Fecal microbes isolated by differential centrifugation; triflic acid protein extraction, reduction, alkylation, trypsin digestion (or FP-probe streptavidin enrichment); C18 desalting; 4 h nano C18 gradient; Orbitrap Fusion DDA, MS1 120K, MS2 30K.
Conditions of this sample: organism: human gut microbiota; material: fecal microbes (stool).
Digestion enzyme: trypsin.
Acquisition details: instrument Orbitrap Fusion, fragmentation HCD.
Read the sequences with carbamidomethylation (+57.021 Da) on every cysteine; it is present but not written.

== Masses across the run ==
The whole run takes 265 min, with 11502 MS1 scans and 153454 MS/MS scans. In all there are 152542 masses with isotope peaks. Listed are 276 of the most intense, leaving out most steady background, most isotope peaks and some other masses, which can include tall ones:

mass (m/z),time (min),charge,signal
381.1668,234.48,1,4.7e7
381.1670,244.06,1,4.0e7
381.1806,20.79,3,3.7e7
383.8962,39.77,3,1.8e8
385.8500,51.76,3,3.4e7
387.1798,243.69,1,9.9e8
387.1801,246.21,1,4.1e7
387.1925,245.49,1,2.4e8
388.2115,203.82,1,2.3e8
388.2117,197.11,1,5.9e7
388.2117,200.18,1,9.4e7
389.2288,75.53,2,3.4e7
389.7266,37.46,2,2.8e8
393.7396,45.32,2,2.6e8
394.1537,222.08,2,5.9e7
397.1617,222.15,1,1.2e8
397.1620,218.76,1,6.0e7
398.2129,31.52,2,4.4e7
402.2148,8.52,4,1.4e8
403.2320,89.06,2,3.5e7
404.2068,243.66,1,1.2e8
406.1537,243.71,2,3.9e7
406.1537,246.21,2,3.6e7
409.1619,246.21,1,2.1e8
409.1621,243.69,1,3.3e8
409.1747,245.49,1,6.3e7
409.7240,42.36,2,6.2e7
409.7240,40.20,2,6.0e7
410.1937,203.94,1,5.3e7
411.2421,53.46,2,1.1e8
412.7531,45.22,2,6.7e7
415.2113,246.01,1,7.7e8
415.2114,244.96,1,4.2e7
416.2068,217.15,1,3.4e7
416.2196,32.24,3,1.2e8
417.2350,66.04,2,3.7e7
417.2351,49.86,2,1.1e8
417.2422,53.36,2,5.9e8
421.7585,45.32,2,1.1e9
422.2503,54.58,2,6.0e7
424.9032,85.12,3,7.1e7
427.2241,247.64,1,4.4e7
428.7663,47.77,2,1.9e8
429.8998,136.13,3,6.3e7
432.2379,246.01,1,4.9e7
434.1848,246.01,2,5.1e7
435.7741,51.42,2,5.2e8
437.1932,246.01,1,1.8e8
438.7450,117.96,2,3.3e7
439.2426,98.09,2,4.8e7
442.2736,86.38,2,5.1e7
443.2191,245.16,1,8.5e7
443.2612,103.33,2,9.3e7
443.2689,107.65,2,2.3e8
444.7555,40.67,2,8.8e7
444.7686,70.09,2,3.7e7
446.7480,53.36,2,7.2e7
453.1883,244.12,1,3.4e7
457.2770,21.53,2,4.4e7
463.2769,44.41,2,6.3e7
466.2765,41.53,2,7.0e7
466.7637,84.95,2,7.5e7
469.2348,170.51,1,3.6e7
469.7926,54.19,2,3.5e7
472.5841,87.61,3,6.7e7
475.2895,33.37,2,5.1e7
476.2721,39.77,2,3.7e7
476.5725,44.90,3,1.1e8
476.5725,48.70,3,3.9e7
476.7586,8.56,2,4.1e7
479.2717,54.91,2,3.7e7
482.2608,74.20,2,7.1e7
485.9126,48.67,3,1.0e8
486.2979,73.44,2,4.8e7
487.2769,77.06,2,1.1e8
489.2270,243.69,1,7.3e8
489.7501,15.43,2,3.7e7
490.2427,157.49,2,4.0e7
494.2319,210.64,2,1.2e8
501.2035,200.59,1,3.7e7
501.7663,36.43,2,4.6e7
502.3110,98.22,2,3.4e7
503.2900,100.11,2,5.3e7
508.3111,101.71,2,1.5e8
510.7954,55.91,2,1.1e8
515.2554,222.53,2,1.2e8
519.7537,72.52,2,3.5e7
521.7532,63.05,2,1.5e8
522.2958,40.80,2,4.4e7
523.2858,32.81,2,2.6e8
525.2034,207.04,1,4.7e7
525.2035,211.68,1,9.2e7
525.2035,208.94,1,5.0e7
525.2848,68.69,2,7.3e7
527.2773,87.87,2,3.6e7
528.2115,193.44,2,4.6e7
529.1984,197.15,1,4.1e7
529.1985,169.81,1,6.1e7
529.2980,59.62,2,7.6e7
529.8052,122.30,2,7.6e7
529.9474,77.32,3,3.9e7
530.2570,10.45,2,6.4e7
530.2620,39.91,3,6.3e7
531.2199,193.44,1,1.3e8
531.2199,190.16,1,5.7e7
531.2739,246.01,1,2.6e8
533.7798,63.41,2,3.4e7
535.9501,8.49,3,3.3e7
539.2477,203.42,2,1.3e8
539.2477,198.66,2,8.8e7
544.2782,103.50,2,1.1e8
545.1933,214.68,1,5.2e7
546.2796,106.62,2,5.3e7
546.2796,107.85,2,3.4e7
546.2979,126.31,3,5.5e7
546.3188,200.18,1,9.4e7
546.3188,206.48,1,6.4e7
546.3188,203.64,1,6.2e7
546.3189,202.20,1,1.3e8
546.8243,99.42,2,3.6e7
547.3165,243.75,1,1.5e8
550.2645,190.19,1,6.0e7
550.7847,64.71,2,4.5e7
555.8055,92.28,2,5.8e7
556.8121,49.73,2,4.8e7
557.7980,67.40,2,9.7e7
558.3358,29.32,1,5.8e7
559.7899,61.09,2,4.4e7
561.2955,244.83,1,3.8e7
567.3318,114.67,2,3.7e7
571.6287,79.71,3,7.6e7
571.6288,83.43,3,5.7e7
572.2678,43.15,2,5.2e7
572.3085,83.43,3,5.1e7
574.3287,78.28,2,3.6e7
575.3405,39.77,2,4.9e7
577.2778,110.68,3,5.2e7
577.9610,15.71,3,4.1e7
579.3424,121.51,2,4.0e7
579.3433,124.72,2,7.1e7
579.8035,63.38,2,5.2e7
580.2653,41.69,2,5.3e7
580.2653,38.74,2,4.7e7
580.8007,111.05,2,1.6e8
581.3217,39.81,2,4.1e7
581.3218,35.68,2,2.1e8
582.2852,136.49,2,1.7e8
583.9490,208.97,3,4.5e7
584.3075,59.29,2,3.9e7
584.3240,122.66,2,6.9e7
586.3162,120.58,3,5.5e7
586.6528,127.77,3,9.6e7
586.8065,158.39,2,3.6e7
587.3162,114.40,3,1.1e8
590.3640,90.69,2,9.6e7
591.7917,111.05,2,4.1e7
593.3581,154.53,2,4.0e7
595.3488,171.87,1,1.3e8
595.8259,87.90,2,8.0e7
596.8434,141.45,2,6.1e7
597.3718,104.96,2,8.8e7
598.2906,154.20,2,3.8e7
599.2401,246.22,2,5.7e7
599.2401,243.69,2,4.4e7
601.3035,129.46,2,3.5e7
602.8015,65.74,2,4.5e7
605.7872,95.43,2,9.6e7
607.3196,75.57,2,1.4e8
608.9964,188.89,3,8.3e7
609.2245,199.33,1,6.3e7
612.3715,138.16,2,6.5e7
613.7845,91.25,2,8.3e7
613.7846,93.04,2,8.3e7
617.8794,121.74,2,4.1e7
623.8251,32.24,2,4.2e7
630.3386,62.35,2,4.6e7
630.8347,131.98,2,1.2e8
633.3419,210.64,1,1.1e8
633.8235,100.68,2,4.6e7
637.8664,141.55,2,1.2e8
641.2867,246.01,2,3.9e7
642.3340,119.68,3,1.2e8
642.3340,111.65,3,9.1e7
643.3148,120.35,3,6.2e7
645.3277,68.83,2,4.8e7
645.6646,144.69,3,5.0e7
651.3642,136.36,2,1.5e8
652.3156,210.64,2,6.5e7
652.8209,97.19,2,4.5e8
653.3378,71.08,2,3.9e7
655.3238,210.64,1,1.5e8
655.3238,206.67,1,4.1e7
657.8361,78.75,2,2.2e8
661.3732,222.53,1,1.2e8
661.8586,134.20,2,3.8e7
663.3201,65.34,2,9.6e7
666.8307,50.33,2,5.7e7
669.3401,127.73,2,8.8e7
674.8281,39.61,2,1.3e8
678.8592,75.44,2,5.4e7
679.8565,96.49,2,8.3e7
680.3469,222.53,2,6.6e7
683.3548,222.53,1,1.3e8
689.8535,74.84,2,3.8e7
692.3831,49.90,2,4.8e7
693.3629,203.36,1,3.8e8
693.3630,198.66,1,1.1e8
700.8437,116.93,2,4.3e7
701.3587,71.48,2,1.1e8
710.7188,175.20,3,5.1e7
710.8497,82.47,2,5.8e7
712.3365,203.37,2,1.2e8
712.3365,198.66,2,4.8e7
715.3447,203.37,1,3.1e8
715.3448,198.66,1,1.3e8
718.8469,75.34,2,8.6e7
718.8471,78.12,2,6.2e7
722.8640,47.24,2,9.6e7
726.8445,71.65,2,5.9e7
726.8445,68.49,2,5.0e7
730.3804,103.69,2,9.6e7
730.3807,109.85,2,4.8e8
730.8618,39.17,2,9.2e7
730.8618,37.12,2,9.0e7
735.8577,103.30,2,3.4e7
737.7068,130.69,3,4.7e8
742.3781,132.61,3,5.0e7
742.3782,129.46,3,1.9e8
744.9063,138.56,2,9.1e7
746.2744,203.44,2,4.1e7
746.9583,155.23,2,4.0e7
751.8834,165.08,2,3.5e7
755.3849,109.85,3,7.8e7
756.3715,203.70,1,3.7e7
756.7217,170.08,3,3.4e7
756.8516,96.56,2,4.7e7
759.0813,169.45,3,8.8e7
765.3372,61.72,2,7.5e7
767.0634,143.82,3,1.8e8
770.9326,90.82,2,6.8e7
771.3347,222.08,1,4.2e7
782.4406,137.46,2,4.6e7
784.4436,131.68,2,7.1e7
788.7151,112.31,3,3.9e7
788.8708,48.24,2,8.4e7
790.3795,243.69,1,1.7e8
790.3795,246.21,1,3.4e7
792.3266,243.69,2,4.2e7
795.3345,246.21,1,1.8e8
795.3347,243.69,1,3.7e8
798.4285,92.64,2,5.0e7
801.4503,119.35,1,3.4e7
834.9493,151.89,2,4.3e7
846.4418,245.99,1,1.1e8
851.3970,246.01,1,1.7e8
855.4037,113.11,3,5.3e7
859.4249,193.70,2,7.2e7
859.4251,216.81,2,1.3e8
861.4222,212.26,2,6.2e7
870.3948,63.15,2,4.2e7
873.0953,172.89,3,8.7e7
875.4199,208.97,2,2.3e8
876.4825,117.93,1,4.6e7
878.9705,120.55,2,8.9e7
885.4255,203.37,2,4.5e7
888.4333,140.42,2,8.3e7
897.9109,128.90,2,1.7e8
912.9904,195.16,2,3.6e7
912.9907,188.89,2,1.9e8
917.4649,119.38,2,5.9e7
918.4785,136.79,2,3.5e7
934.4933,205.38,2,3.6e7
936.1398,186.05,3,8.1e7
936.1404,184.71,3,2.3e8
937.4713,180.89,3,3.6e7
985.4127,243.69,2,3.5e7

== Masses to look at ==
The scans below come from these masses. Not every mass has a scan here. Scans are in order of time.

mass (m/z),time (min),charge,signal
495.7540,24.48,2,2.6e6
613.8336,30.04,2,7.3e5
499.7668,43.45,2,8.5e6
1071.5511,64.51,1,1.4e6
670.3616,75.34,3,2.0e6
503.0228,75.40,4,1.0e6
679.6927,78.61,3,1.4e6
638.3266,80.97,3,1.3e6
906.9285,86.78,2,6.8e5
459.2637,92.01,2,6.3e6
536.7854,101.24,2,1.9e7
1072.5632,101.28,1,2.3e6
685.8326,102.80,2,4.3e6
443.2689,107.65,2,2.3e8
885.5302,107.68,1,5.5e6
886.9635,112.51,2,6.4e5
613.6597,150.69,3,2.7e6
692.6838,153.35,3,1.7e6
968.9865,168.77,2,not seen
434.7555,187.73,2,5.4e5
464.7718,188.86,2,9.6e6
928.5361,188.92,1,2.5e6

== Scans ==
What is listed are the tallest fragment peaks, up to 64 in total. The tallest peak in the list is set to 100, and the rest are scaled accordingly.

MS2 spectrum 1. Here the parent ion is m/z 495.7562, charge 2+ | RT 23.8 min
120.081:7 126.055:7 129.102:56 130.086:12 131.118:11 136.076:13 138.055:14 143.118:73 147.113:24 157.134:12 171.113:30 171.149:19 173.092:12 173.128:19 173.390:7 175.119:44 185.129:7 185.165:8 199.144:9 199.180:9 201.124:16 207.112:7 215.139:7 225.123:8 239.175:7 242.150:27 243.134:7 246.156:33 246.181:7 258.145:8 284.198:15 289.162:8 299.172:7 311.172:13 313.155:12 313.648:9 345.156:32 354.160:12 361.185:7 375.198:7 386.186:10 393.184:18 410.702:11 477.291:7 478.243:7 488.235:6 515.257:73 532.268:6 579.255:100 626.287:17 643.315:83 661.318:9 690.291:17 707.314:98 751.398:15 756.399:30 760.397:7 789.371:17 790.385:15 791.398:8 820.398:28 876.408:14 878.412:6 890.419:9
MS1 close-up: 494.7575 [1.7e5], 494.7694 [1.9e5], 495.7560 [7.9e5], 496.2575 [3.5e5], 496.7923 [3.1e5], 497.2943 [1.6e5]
Call: GLIQGM[Oxidation]EAR
Estimated confidence: almost certain, 99%
Identified fragments:
175.119,y1
246.156,y2
375.198,y3
579.255,y5
707.314,y6
354.160,y6^2+
820.398,y7
410.702,y7^2+
171.113,b2
284.198,b3
515.257,y5-CH4SO
643.315,y6-CH4SO
690.291,y6-NH3
345.156,y6-H2O^2+
756.399,y7-CH4SO
143.118,a2
299.172,internal-IQG

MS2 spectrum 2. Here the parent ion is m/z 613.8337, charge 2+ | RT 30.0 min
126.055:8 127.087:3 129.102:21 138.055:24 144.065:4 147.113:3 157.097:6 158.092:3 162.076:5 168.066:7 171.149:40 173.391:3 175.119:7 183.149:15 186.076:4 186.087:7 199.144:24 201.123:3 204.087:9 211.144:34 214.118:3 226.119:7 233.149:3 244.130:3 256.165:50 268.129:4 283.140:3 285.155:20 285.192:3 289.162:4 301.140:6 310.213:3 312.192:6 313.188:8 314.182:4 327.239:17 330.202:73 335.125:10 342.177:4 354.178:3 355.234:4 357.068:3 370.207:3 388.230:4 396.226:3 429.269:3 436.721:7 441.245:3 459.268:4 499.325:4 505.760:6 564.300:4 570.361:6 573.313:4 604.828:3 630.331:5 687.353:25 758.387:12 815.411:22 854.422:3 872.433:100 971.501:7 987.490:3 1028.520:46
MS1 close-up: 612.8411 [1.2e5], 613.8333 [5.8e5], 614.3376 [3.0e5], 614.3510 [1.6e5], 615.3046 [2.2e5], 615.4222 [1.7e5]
Call: VVGVGGAGGNAVNR
Estimated confidence: almost certain, 99%
Identified fragments:
175.119,y1
289.162,y2
388.230,y3
459.268,y4
573.313,y5
630.331,y6
687.353,y7
758.387,y8
815.411,y9
872.433,y10
436.721,y10^2+
971.501,y11
1028.520,y12
564.300,y13^2+
199.144,b2
256.165,b3
355.234,b4
158.092,y1-NH3
171.149,a2
327.239,a4
604.828,precursor-H2O^2+
129.102,internal-VG-CO
157.097,internal-VG
186.087,internal-NA
214.118,internal-VN
285.155,internal-NAV
313.188,internal-VGVG
342.177,internal-GNAV

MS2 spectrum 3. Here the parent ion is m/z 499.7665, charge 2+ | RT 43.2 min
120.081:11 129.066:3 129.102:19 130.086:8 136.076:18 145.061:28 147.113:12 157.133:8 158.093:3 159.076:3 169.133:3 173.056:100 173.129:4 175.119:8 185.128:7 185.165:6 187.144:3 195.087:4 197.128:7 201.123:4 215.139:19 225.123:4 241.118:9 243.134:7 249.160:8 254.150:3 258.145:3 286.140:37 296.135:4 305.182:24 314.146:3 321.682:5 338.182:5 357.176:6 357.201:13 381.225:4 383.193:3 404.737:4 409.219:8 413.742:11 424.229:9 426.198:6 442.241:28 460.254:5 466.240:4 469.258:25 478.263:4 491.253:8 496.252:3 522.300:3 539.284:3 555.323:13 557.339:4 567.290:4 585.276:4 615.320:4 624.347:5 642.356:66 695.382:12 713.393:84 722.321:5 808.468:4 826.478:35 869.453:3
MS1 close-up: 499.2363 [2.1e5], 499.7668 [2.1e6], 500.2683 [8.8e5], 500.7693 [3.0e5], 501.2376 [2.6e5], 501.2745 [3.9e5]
Call: [Carbamyl]-ELASLHGTK
Estimated confidence: highly likely, 90%
Identified fragments:
147.113,y1
305.182,y3
442.241,y4
555.323,y5
642.356,y6
321.682,y6^2+
713.393,y7
357.201,y7^2+
826.478,y8
413.742,y8^2+
173.056,b1
286.140,b2
357.176,b3
129.102,y1-H2O
130.086,y1-NH3
424.229,y4-H2O
624.347,y6-H2O
695.382,y7-H2O
808.468,y8-H2O
404.737,y8-H2O^2+
426.198,b4-H2O
539.284,b5-H2O
145.061,a1
258.145,a2
491.253,precursor-NH3^2+
157.133,internal-LA-CO
159.076,internal-AS
173.129,internal-SL-CO
185.128,internal-LA
195.087,internal-HG
201.123,internal-SL
296.135,internal-HGT
338.182,internal-SLH
409.219,internal-ASLH

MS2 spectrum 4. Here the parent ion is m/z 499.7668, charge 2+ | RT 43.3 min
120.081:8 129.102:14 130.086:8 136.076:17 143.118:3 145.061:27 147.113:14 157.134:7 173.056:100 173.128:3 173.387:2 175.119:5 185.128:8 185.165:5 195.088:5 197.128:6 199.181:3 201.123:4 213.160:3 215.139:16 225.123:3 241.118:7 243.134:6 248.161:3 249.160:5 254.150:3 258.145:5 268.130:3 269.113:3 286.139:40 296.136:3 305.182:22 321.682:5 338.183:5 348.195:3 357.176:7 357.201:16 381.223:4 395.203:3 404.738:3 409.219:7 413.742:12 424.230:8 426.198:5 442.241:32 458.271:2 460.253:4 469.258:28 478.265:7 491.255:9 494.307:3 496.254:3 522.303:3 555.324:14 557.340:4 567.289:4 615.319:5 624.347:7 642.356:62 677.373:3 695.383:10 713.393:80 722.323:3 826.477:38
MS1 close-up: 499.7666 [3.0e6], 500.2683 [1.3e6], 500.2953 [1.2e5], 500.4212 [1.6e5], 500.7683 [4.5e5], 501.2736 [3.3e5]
Same precursor as scan 3 and at about the same time. Shared peaks include that scan's y4, y5, y6, y6^2+, y7, y7^2+, y8 and y8^2+.
Call: [Carbamyl]-ELASLHGTK
Estimated confidence: highly likely, 90%
Identified fragments:
147.113,y1
248.161,y2
305.182,y3
442.241,y4
555.324,y5
642.356,y6
321.682,y6^2+
713.393,y7
357.201,y7^2+
826.477,y8
413.742,y8^2+
173.056,b1
286.139,b2
357.176,b3
129.102,y1-H2O
130.086,y1-NH3
424.230,y4-H2O
624.347,y6-H2O
695.383,y7-H2O
348.195,y7-H2O^2+
404.738,y8-H2O^2+
268.130,b2-H2O
426.198,b4-H2O
145.061,a1
258.145,a2
491.255,precursor-NH3^2+
157.134,internal-LA-CO
173.128,internal-SL-CO
185.128,internal-LA
195.088,internal-HG
201.123,internal-SL
296.136,internal-HGT
338.183,internal-SLH
395.203,internal-SLHG
409.219,internal-ASLH

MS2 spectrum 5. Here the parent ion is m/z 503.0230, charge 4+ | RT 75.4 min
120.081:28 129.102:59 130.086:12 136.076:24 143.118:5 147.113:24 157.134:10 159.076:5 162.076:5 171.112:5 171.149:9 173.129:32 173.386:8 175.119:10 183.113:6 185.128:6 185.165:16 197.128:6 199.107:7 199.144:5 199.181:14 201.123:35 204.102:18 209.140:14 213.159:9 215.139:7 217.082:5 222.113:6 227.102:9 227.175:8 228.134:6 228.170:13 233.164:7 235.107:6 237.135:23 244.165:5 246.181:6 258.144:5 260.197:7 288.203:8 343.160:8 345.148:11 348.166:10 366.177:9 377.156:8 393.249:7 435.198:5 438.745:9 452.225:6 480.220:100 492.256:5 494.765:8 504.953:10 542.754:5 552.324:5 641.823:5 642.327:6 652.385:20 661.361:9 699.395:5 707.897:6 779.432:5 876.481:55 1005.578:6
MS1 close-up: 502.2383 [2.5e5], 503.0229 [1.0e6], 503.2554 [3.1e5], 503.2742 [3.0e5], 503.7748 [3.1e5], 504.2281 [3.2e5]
Call: HVENPETVVKPGETVFVK
Estimated confidence: almost certain, 99%
Identified fragments:
147.113,y1
246.181,y2
393.249,y3
197.128,y3^2+
779.432,y7
876.481,y8
438.745,y8^2+
552.324,y10^2+
652.385,y12^2+
237.135,b2
366.177,b3
480.220,b4
129.102,y1-H2O
130.086,y1-NH3
228.170,y2-H2O
707.897,y13-H2O^2+
348.166,b3-H2O
345.148,b6-NH3^2+
209.140,a2
452.225,a4
171.149,internal-VV-CO
173.129,internal-TV-CO
183.113,internal-TV-H2O
199.107,internal-PE-CO
199.144,internal-VV
201.123,internal-TV
227.102,internal-PE
343.160,internal-VEN
120.081,imm(F)

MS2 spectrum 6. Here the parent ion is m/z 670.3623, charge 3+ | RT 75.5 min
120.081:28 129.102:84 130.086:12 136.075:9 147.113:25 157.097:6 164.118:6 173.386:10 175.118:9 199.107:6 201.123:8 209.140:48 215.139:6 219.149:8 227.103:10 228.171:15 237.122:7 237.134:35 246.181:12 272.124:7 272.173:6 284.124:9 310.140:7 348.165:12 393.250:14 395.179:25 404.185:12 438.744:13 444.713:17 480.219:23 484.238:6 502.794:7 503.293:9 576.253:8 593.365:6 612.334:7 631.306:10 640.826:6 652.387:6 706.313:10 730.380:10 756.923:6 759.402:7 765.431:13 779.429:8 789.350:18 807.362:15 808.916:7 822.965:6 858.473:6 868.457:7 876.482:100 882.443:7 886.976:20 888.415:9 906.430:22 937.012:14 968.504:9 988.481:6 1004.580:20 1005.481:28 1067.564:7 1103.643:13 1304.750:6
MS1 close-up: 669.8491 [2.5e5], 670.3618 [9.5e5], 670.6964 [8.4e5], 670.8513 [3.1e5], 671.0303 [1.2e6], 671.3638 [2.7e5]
The same neutral mass as scan 5, in a different charge state and at about the same time. Recurring here: that scan's b4, y1, y2, y3, y7, y8, y8^2+ and y12^2+.
Call: HVENPETVVKPGETVFVK
Estimated confidence: almost certain, 99%
Identified fragments:
147.113,y1
246.181,y2
393.250,y3
593.365,y5
779.429,y7
876.482,y8
438.744,y8^2+
1004.580,y9
502.794,y9^2+
1103.643,y10
652.387,y12^2+
765.431,y14^2+
886.976,y16^2+
237.134,b2
480.219,b4
706.313,b6
807.362,b7
404.185,b7^2+
906.430,b8
808.916,b15^2+
882.443,b16^2+
129.102,y1-H2O
130.086,y1-NH3
228.171,y2-H2O
858.473,y8-H2O
756.923,y14-NH3^2+
348.165,b3-H2O
789.350,b7-H2O
395.179,b7-H2O^2+
888.415,b8-H2O
444.713,b8-H2O^2+
988.481,b9-NH3
209.140,a2
199.107,internal-PE-CO
201.123,internal-TV
227.103,internal-PE
284.124,internal-PGE
484.238,internal-PGETV
631.306,internal-PGETVF
120.081,imm(F)

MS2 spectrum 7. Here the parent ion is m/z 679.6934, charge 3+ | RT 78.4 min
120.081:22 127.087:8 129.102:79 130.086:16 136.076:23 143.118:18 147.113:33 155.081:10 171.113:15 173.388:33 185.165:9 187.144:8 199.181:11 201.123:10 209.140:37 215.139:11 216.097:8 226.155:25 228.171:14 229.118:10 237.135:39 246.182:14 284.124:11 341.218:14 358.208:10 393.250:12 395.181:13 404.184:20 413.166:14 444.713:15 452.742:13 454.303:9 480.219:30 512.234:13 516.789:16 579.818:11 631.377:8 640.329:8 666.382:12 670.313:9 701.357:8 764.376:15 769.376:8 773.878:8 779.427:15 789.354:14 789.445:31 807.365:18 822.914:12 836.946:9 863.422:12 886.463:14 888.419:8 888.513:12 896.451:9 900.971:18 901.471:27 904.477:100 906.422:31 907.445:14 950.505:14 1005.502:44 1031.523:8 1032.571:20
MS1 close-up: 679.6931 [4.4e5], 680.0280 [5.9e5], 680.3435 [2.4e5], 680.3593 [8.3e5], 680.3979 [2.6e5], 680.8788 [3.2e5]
Compared with scan 6, this peptide measures about 27.99 Da heavier. Recurring here: scan 6's b2, b4, b7, b7^2+, b8, y1, y2 and y3. Moved by the same mass, divided by the ion's charge: scan 6's b15^2+ to 822.914, b16^2+ to 896.451, y8 to 904.477, y8^2+ to 452.742, y9 to 1032.571.
Call: HVENPETVVKPGET[Formyl]VFVK
Estimated confidence: highly likely, 85%
Identified fragments:
147.113,y1
246.182,y2
393.250,y3
904.477,y8
452.742,y8^2+
1032.571,y9
516.789,y9^2+
666.382,y12^2+
779.427,y14^2+
900.971,y16^2+
950.505,y17^2+
237.135,b2
480.219,b4
807.365,b7
404.184,b7^2+
906.422,b8
1005.502,b9
822.914,b15^2+
896.451,b16^2+
129.102,y1-H2O
130.086,y1-NH3
228.171,y2-H2O
886.463,y8-H2O
789.354,b7-H2O
395.181,b7-H2O^2+
888.419,b8-H2O
444.713,b8-H2O^2+
764.376,b14-H2O^2+
209.140,a2
127.087,internal-PG-CO
155.081,internal-PG
201.123,internal-TV
226.155,internal-KP
229.118,internal-VE
284.124,internal-PGE
413.166,internal-PGET[Formyl]
512.234,internal-PGET[Formyl]V
120.081,imm(F)
901.471,y16^2+ isotope

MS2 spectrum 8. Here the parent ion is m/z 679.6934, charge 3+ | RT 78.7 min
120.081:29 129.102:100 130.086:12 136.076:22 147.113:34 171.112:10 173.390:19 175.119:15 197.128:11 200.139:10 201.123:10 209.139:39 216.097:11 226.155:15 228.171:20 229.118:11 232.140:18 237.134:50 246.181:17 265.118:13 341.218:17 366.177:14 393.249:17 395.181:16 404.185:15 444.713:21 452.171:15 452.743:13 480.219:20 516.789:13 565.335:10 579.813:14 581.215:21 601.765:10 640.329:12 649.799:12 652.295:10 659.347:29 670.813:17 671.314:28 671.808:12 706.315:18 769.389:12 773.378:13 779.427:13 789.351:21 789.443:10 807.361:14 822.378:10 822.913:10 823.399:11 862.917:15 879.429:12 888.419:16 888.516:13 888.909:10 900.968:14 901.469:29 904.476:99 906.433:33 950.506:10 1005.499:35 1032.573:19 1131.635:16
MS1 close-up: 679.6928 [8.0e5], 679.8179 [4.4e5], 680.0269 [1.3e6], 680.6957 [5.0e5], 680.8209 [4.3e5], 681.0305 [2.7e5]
The same precursor as scan 7 and at about the same time. The peaks in common include scan 7's y3, y8, y8^2+, y9, y9^2+, y14^2+, y16^2+ and y17^2+.
Call: HVENPETVVKPGET[Formyl]VFVK
Estimated confidence: highly likely, 85%
Identified fragments:
147.113,y1
246.181,y2
393.249,y3
197.128,y3^2+
904.476,y8
452.743,y8^2+
1032.573,y9
516.789,y9^2+
1131.635,y10
779.427,y14^2+
900.968,y16^2+
950.506,y17^2+
237.134,b2
366.177,b3
480.219,b4
706.315,b6
807.361,b7
404.185,b7^2+
906.433,b8
1005.499,b9
773.378,b14^2+
822.913,b15^2+
129.102,y1-H2O
130.086,y1-NH3
228.171,y2-H2O
789.351,b7-H2O
395.181,b7-H2O^2+
888.419,b8-H2O
444.713,b8-H2O^2+
209.139,a2
201.123,internal-TV
226.155,internal-KP
229.118,internal-VE
120.081,imm(F)
901.469,y16^2+ isotope

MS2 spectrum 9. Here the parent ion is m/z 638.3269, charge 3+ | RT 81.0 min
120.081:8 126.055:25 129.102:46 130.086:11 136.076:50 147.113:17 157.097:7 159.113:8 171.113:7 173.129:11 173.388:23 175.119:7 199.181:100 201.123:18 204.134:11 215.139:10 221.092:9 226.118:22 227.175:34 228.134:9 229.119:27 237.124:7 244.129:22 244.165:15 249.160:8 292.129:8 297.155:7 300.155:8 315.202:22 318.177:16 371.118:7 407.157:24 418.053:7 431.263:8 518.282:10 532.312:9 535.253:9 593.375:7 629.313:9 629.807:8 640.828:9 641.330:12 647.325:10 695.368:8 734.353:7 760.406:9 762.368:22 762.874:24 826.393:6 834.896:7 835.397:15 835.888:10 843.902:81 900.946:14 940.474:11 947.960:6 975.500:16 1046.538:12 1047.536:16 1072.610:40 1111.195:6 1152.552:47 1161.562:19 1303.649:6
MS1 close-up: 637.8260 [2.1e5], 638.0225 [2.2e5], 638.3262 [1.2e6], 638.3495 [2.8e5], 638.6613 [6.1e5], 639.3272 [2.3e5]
Call: LLYGADKPDSGTYTLNGK
Estimated confidence: almost certain, 99%
Identified fragments:
147.113,y1
204.134,y2
318.177,y3
431.263,y4
532.312,y5
695.368,y6
940.474,y9
1152.552,y11
640.828,y12^2+
762.368,y15^2+
843.902,y16^2+
227.175,b2
129.102,y1-H2O
130.086,y1-NH3
834.896,y16-H2O^2+
835.397,y16-NH3^2+
199.181,a2
215.139,internal-TL
221.092,internal-YG
228.134,internal-LN
244.129,internal-DK
292.129,internal-YGA
407.157,internal-YGAD
136.076,imm(Y)
641.330,y12^2+ isotope
762.874,y15^2+ isotope

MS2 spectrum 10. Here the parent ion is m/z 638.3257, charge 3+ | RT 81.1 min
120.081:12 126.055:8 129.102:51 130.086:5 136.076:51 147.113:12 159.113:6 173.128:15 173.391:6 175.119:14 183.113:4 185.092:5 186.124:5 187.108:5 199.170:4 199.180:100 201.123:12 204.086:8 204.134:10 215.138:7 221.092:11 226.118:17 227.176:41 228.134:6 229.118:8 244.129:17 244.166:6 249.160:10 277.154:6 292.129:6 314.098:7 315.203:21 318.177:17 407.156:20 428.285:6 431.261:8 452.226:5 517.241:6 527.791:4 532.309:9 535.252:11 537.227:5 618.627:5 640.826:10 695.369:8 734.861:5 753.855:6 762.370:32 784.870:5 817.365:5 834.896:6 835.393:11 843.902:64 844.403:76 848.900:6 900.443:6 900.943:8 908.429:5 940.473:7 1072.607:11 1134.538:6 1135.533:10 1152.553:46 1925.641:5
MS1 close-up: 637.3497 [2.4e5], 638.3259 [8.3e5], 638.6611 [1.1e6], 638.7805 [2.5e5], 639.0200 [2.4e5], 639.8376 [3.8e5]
The same precursor as scan 9 and at about the same time. Shared peaks include that scan's y4, y5, y6, y9, y11, y12^2+, y15^2+ and y16^2+.
Call: LLYGADKPDSGTYTLNGK
Estimated confidence: almost certain, 99%
Identified fragments:
147.113,y1
204.134,y2
318.177,y3
431.261,y4
532.309,y5
695.369,y6
940.473,y9
1152.553,y11
640.826,y12^2+
762.370,y15^2+
843.902,y16^2+
900.443,y17^2+
227.176,b2
129.102,y1-H2O
130.086,y1-NH3
186.124,y2-H2O
187.108,y2-NH3
1134.538,y11-H2O
1135.533,y11-NH3
753.855,y15-NH3^2+
834.896,y16-H2O^2+
835.393,y16-NH3^2+
199.180,a2
215.138,internal-TL
221.092,internal-YG
228.134,internal-LN
244.129,internal-DK
249.160,internal-LY-CO
277.154,internal-LY
292.129,internal-YGA
407.156,internal-YGAD
136.076,imm(Y)
844.403,y16^2+ isotope
900.943,y17^2+ isotope

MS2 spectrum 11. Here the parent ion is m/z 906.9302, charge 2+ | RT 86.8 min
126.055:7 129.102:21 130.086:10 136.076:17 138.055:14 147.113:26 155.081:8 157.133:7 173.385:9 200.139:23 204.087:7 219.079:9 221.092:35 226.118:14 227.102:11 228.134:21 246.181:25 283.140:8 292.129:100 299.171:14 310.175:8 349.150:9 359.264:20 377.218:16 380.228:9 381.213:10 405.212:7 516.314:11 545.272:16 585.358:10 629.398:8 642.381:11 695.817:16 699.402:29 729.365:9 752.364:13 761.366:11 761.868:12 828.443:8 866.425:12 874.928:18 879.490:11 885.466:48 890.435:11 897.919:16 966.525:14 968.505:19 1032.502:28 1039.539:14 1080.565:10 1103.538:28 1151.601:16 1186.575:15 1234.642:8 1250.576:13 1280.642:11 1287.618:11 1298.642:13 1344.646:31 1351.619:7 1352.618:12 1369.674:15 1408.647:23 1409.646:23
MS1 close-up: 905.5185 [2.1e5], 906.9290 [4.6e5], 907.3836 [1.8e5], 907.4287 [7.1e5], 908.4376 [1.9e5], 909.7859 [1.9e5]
Call: YGALGTM[Oxidation]AM[Oxidation]GEGGPELVK
Estimated confidence: almost certain, 99%
Identified fragments:
147.113,y1
246.181,y2
359.264,y3
585.358,y5
642.381,y6
699.402,y7
828.443,y8
885.466,y9
1032.502,y10
1103.538,y11
1250.576,y12
1351.619,y13
1408.647,y14
761.366,y15^2+
221.092,b2
292.129,b3
405.212,b4
129.102,y1-H2O
130.086,y1-NH3
968.505,y10-CH4SO
1039.539,y11-CH4SO
1186.575,y12-CH4SO
1287.618,y13-CH4SO
1344.646,y14-CH4SO
695.817,y14-H2O^2+
729.365,y15-CH4SO^2+
752.364,y15-H2O^2+
545.272,b6-H2O
377.218,a4
874.928,precursor-CH4SO^2+
897.919,precursor-H2O^2+
155.081,internal-GP
219.079,internal-M[Oxidation]A
227.102,internal-PE
299.171,internal-GALG
136.076,imm(Y)
761.868,y15^2+ isotope
1409.646,y14 isotope

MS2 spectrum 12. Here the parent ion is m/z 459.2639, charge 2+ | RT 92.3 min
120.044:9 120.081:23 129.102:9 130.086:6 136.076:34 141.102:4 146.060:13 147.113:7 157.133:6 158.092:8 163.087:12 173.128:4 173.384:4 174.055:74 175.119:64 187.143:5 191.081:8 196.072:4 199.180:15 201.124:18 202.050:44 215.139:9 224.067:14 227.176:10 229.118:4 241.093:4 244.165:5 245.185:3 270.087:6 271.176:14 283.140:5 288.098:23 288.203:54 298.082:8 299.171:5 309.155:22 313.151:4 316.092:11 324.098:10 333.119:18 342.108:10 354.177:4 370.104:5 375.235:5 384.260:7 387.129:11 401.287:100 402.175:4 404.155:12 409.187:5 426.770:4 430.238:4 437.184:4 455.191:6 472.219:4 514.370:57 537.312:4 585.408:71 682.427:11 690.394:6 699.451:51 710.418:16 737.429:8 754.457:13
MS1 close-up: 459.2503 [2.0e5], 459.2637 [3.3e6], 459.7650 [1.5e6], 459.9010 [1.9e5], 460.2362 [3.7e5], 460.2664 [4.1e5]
Call: W[Dioxidation]NALLLR
Estimated confidence: highly likely, 90%
Identified fragments:
175.119,y1
288.203,y2
401.287,y3
514.370,y4
585.408,y5
699.451,y6
333.119,b2
404.155,b3
158.092,y1-NH3
271.176,y2-NH3
384.260,y3-NH3
682.427,y6-NH3
316.092,b2-NH3
387.129,b3-NH3
191.081,a1
199.180,internal-LL-CO
227.176,internal-LL
299.171,internal-NAL

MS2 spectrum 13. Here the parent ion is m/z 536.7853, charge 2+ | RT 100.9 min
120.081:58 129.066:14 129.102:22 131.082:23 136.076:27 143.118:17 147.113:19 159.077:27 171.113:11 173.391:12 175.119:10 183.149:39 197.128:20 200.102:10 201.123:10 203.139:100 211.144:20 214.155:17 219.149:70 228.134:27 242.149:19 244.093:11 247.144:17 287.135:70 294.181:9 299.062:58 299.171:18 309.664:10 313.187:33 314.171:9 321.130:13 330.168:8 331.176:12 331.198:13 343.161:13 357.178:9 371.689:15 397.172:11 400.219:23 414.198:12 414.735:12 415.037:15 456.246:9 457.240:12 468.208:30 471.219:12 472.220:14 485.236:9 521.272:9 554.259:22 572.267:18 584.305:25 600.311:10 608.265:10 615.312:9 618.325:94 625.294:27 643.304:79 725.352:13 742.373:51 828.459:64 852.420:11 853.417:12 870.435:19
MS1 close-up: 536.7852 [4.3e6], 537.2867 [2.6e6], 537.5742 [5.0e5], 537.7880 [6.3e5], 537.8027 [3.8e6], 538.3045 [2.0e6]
Call: SAQLGDAVQLA
Estimated confidence: almost certain, 99%
Identified fragments:
203.139,y2
331.198,y3
159.077,b2
287.135,b3
400.219,b4
457.240,b5
572.267,b6
643.304,b7
742.373,b8
870.435,b9
313.187,y3-H2O
314.171,y3-NH3
554.259,b6-H2O
625.294,b7-H2O
725.352,b8-NH3
852.420,b9-H2O
131.082,a2
615.312,a7
244.093,internal-GDA
299.171,internal-QLG
343.161,internal-GDAV
357.178,internal-LGDA
414.198,internal-QLGD
853.417,b9-H2O isotope

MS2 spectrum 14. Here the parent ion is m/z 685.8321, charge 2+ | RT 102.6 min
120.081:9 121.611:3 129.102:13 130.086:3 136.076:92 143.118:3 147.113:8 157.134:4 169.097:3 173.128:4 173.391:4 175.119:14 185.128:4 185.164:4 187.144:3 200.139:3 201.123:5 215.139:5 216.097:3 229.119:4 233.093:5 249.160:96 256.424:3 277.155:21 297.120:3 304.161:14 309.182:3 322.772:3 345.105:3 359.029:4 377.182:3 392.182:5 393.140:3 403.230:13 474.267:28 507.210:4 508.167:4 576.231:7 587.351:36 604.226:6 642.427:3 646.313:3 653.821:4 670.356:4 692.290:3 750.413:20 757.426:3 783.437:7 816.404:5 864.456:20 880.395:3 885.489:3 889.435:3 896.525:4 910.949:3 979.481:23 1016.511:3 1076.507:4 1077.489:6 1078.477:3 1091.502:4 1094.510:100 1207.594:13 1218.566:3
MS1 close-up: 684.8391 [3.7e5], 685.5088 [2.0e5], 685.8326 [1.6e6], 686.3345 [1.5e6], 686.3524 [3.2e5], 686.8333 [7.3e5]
Call: YLDDNYLAVER
Estimated confidence: almost certain, 99%
Identified fragments:
175.119,y1
304.161,y2
403.230,y3
474.267,y4
587.351,y5
750.413,y6
864.456,y7
979.481,y8
1094.510,y9
1207.594,y10
277.155,b2
392.182,b3
507.210,b4
1076.507,y9-H2O
1077.489,y9-NH3
604.226,b5-NH3
249.160,a2
157.134,internal-LA-CO
185.128,internal-LA
201.123,internal-LD-CO
229.119,internal-LD
345.105,internal-DDN
393.140,internal-DNY
508.167,internal-DDNY
136.076,imm(Y)

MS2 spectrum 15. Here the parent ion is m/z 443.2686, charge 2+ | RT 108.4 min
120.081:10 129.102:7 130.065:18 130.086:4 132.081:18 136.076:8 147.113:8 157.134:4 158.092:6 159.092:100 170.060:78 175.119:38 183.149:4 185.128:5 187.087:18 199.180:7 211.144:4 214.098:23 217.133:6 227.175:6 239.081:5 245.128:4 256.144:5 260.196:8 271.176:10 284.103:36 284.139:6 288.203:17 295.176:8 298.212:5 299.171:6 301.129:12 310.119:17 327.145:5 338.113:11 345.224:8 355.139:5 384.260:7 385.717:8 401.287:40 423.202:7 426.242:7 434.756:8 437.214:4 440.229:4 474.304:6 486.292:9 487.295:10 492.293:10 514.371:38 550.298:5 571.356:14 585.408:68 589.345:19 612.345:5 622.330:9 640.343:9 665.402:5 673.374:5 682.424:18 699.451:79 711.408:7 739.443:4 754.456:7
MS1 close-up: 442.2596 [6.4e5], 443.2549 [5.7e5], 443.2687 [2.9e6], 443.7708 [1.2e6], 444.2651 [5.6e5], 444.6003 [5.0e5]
Against scan 12, this peptide measures about 31.99 Da lighter. Shared peaks include scan 12's y1, y2, y3, y4, y5 and y6. Moved by the same mass: scan 12's b2 to 301.129.
Call: WNALLLR
Estimated confidence: almost certain, 99%
Identified fragments:
175.119,y1
288.203,y2
401.287,y3
514.371,y4
585.408,y5
699.451,y6
301.129,b2
158.092,y1-NH3
271.176,y2-NH3
384.260,y3-NH3
682.424,y6-NH3
284.103,b2-NH3
355.139,b3-NH3
434.756,precursor-NH3^2+
157.134,internal-AL-CO
185.128,internal-AL
199.180,internal-LL-CO
227.175,internal-LL
298.212,internal-ALL
299.171,internal-NAL
159.092,imm(W)

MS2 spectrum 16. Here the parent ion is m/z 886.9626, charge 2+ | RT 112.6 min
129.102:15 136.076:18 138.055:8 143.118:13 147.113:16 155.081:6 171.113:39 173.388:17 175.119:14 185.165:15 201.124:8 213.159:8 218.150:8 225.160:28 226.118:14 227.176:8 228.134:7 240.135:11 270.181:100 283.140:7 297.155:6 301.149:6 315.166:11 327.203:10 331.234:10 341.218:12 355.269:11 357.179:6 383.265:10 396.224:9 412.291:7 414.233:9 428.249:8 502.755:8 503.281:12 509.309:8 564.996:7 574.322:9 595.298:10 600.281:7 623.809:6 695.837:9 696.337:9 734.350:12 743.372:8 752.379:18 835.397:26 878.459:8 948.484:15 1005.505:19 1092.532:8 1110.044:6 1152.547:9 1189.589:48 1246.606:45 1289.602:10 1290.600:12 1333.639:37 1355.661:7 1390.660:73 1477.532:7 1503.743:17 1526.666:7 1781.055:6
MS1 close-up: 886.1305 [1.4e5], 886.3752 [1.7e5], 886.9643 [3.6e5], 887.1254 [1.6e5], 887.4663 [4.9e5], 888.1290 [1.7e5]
Call: VAVIGSGP[Oxidation]AGLTCAGDLAK
Estimated confidence: about even, 60%
Identified fragments:
147.113,y1
218.150,y2
331.234,y3
503.281,y5
574.322,y6
734.350,y7
835.397,y8
948.484,y9
1005.505,y10
1189.589,y12
595.298,y12^2+
1246.606,y13
623.809,y13^2+
1333.639,y14
1390.660,y15
695.837,y15^2+
1503.743,y16
752.379,y16^2+
171.113,b2
270.181,b3
383.265,b4
129.102,y1-H2O
201.124,y2-NH3
428.249,y4-H2O
743.372,y16-H2O^2+
509.309,b6-H2O
143.118,a2
355.269,a4
878.459,precursor-NH3^2+
185.165,internal-VI-CO
213.159,internal-VI
315.166,internal-IGSG
341.218,internal-AVIG
357.179,internal-AGDL
696.337,y15^2+ isotope

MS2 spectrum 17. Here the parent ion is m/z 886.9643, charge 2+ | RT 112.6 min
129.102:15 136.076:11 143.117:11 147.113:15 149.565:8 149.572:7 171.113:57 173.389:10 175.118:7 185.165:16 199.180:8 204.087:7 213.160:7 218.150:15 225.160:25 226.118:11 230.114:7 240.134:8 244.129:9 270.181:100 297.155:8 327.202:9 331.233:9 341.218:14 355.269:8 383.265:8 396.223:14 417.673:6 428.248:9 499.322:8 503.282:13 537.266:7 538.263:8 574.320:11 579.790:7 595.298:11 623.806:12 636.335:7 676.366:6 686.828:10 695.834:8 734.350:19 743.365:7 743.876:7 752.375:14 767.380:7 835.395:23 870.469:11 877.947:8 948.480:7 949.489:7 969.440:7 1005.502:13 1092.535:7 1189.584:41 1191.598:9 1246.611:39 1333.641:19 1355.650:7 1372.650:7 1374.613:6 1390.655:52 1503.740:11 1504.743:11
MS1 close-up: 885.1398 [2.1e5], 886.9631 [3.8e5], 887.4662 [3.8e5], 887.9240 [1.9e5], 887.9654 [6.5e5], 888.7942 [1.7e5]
Call: VAVIGSGP[Oxidation]AGLTCAGDLAK
Estimated confidence: about even, 55%
Identified fragments:
147.113,y1
218.150,y2
331.233,y3
503.282,y5
574.320,y6
734.350,y7
835.395,y8
948.480,y9
1005.502,y10
1189.584,y12
595.298,y12^2+
1246.611,y13
623.806,y13^2+
1333.641,y14
1390.655,y15
695.834,y15^2+
1503.740,y16
752.375,y16^2+
171.113,b2
270.181,b3
383.265,b4
129.102,y1-H2O
428.248,y4-H2O
1372.650,y15-H2O
686.828,y15-H2O^2+
743.365,y16-H2O^2+
143.117,a2
355.269,a4
185.165,internal-VI-CO
213.160,internal-VI
341.218,internal-AVIG
949.489,y9 isotope
1504.743,y16 isotope

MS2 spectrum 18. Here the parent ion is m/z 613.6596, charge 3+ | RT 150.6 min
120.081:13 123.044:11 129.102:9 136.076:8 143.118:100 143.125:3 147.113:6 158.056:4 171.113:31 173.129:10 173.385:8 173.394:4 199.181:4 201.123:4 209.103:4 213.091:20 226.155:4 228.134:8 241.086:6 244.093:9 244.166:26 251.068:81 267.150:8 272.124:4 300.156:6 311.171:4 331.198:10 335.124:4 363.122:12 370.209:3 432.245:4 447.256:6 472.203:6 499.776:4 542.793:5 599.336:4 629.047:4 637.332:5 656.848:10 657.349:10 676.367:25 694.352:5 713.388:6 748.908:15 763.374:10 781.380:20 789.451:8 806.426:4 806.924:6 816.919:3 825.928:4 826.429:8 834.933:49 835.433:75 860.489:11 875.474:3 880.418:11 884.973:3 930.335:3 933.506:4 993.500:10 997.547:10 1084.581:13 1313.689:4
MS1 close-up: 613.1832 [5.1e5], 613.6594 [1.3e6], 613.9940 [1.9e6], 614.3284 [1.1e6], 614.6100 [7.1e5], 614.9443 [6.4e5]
Call: AVGDALDLSHALPFTSPK
Estimated confidence: almost certain, 99%
Identified fragments:
147.113,y1
244.166,y2
331.198,y3
432.245,y4
676.367,y6
789.451,y7
860.489,y8
997.547,y9
1084.581,y10
542.793,y10^2+
599.336,y11^2+
656.848,y12^2+
713.388,y13^2+
748.908,y14^2+
806.426,y15^2+
834.933,y16^2+
171.113,b2
228.134,b3
129.102,y1-H2O
226.155,y2-H2O
825.928,y16-H2O^2+
143.118,a2
173.129,internal-LS-CO
201.123,internal-LS
209.103,internal-HA
244.093,internal-GDA
272.124,internal-VGD
300.156,internal-DAL
120.081,imm(F)
657.349,y12^2+ isotope
806.924,y15^2+ isotope
826.429,y16-H2O^2+ isotope
835.433,y16^2+ isotope

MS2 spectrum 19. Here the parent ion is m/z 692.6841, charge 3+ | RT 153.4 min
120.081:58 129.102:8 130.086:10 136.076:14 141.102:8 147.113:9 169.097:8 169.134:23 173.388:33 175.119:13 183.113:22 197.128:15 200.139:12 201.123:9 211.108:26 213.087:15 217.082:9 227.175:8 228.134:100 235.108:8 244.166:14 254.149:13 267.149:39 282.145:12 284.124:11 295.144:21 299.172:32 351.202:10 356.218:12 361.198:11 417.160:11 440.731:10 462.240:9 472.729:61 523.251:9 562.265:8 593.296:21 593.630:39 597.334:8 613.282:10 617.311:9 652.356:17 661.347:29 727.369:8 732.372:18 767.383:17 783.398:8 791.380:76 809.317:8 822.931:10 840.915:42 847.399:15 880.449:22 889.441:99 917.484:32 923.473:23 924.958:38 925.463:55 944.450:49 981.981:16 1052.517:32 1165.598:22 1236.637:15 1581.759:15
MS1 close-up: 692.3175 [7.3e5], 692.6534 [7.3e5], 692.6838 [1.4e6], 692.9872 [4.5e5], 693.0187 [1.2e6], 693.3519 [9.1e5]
Call: LNAPVSEEALEGVDKYWR
Estimated confidence: almost certain, 99%
Identified fragments:
175.119,y1
361.198,y2
652.356,y4
767.383,y5
923.473,y7
462.240,y7^2+
1052.517,y8
1165.598,y9
1236.637,y10
1581.759,y13
791.380,y13^2+
840.915,y14^2+
889.441,y15^2+
593.296,y15^3+
924.958,y16^2+
981.981,y17^2+
228.134,b2
299.172,b3
211.108,b2-NH3
282.145,b3-NH3
200.139,a2
141.102,internal-AP-CO
169.097,internal-AP
169.134,internal-PV-CO
197.128,internal-PV
217.082,internal-SE
417.160,internal-SEEA
613.282,internal-PVSEEA
136.076,imm(Y)
593.630,y15^3+ isotope
925.463,y16^2+ isotope

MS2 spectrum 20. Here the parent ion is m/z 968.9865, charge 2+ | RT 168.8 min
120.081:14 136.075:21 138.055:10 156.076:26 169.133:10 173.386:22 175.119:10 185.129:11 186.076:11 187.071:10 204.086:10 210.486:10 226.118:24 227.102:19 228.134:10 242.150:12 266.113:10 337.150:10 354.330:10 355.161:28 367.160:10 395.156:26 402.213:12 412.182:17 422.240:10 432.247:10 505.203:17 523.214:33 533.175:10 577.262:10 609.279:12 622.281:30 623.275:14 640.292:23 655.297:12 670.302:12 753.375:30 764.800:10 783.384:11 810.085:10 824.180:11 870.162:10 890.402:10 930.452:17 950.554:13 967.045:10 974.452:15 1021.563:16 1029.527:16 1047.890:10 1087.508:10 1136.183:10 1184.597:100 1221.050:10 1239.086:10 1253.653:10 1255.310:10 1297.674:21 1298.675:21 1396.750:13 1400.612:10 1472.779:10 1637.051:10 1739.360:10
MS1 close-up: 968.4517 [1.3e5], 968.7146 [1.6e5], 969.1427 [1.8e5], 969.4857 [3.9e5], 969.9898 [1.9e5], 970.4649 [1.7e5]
Call: EGPEQVIPINSEELFVH
Estimated confidence: highly likely, 90%
Identified fragments:
156.076,y1
402.213,y3
974.452,y8
1184.597,y10
1297.674,y11
1396.750,y12
187.071,b2
640.292,b6
753.375,b7
266.113,b3-H2O
395.156,b4-H2O
523.214,b5-H2O
622.281,b6-H2O
337.150,internal-PEQ-H2O
355.161,internal-PEQ
412.182,internal-GPEQ
670.302,internal-PINSEE
120.081,imm(F)
1298.675,y11 isotope

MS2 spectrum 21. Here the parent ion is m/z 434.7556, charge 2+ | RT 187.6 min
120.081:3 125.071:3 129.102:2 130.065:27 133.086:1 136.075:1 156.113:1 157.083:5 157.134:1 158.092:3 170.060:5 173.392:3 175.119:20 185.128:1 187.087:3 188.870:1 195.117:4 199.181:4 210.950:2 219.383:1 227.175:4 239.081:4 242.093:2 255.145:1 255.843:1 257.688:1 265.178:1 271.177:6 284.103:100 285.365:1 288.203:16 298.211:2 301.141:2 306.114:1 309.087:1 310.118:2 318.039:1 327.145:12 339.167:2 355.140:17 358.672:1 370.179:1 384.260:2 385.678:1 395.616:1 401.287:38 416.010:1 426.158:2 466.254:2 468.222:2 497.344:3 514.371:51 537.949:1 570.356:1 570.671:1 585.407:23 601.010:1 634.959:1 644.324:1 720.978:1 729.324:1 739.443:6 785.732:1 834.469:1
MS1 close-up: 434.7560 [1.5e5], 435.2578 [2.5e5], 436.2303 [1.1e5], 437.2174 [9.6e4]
Relative to scan 15, the neutral mass is about 17.03 Da lighter. The peaks in common include scan 15's y1, y2, y3, y4 and y5. Shifted by that mass: scan 15's b2 to 284.103.
Call: WN[Ammonia-loss]ALLLR
Estimated confidence: more likely than not, 75%
Identified fragments:
175.119,y1
288.203,y2
401.287,y3
514.371,y4
257.688,y4^2+
585.407,y5
284.103,b2
355.140,b3
468.222,b4
158.092,y1-NH3
271.177,y2-NH3
384.260,y3-NH3
497.344,y4-NH3
327.145,a3
157.134,internal-AL-CO
185.128,internal-AL
199.181,internal-LL-CO
227.175,internal-LL
298.211,internal-ALL

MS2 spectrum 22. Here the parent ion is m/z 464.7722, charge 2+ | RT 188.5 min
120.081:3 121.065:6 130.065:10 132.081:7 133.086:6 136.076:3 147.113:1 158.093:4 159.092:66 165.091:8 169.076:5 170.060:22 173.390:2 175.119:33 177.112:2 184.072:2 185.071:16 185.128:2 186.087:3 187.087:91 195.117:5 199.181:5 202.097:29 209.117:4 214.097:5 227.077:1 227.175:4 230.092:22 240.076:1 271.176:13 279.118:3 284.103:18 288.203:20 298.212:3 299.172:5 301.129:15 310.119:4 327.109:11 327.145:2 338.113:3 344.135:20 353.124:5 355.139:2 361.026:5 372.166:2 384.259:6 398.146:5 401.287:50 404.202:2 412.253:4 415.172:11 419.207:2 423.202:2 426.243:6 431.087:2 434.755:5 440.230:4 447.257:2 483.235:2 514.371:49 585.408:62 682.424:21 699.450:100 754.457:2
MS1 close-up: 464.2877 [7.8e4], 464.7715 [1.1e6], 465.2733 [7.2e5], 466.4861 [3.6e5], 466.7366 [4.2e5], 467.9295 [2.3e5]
Relative to scan 15, this peptide measures about 43.01 Da heavier. Shared peaks include scan 15's y1, y2, y3, y4, y5 and y6. Shifted by that mass: that scan's b2 to 344.135.
Call: [Carbamyl]-WNALLLR
Estimated confidence: highly likely, 85%
Identified fragments:
175.119,y1
288.203,y2
401.287,y3
514.371,y4
585.408,y5
699.450,y6
230.092,b1
344.135,b2
415.172,b3
158.093,y1-NH3
271.176,y2-NH3
384.259,y3-NH3
682.424,y6-NH3
327.109,b2-NH3
398.146,b3-NH3
202.097,a1
185.128,internal-AL
186.087,internal-NA
199.181,internal-LL-CO
227.175,internal-LL
298.212,internal-ALL
299.172,internal-NAL
412.253,internal-NALL
159.092,imm(W)

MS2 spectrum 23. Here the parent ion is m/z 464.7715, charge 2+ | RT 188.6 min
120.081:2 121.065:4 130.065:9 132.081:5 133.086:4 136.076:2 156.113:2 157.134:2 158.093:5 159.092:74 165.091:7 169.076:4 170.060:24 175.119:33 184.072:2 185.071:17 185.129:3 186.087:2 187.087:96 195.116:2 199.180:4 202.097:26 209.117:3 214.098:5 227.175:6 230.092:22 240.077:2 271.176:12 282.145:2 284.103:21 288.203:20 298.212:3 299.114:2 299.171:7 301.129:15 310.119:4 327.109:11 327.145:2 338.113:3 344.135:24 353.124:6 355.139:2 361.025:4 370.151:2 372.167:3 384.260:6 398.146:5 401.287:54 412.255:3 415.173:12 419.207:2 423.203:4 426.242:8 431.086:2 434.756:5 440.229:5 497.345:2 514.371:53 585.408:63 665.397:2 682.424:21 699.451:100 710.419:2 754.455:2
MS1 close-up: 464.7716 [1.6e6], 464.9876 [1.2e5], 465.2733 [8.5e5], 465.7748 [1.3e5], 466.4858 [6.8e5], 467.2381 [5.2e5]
Same precursor as scan 22 and at about the same time. Shared peaks include scan 22's b2, b3, y1, y2, y3, y4, y5 and y6.
Call: [Carbamyl]-WNALLLR
Estimated confidence: highly likely, 85%
Identified fragments:
175.119,y1
288.203,y2
401.287,y3
514.371,y4
585.408,y5
699.451,y6
230.092,b1
344.135,b2
415.173,b3
158.093,y1-NH3
271.176,y2-NH3
384.260,y3-NH3
497.345,y4-NH3
682.424,y6-NH3
327.109,b2-NH3
398.146,b3-NH3
202.097,a1
157.134,internal-AL-CO
185.129,internal-AL
186.087,internal-NA
199.180,internal-LL-CO
227.175,internal-LL
298.212,internal-ALL
299.171,internal-NAL
412.255,internal-NALL
159.092,imm(W)

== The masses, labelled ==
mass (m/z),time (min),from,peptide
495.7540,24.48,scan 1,GLIQGM[Oxidation]EAR
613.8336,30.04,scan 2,VVGVGGAGGNAVNR
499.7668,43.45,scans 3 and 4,[Carbamyl]-ELASLHGTK
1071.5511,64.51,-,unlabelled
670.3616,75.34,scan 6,HVENPETVVKPGETVFVK
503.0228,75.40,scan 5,HVENPETVVKPGETVFVK
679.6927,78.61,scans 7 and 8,HVENPETVVKPGET[Formyl]VFVK
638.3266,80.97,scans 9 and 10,LLYGADKPDSGTYTLNGK
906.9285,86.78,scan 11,YGALGTM[Oxidation]AM[Oxidation]GEGGPELVK
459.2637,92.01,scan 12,W[Dioxidation]NALLLR
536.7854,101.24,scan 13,SAQLGDAVQLA
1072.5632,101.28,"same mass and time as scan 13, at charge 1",SAQLGDAVQLA
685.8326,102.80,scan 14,YLDDNYLAVER
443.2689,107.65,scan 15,WNALLLR
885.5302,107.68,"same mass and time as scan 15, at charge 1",WNALLLR
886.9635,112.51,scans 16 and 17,VAVIGSGP[Oxidation]AGLTCAGDLAK (uncertain)
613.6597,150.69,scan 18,AVGDALDLSHALPFTSPK
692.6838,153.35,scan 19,LNAPVSEEALEGVDKYWR
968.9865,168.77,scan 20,EGPEQVIPINSEELFVH
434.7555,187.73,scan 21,WN[Ammonia-loss]ALLLR (uncertain)
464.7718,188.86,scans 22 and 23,[Carbamyl]-WNALLLR
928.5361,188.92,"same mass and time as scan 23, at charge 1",[Carbamyl]-WNALLLR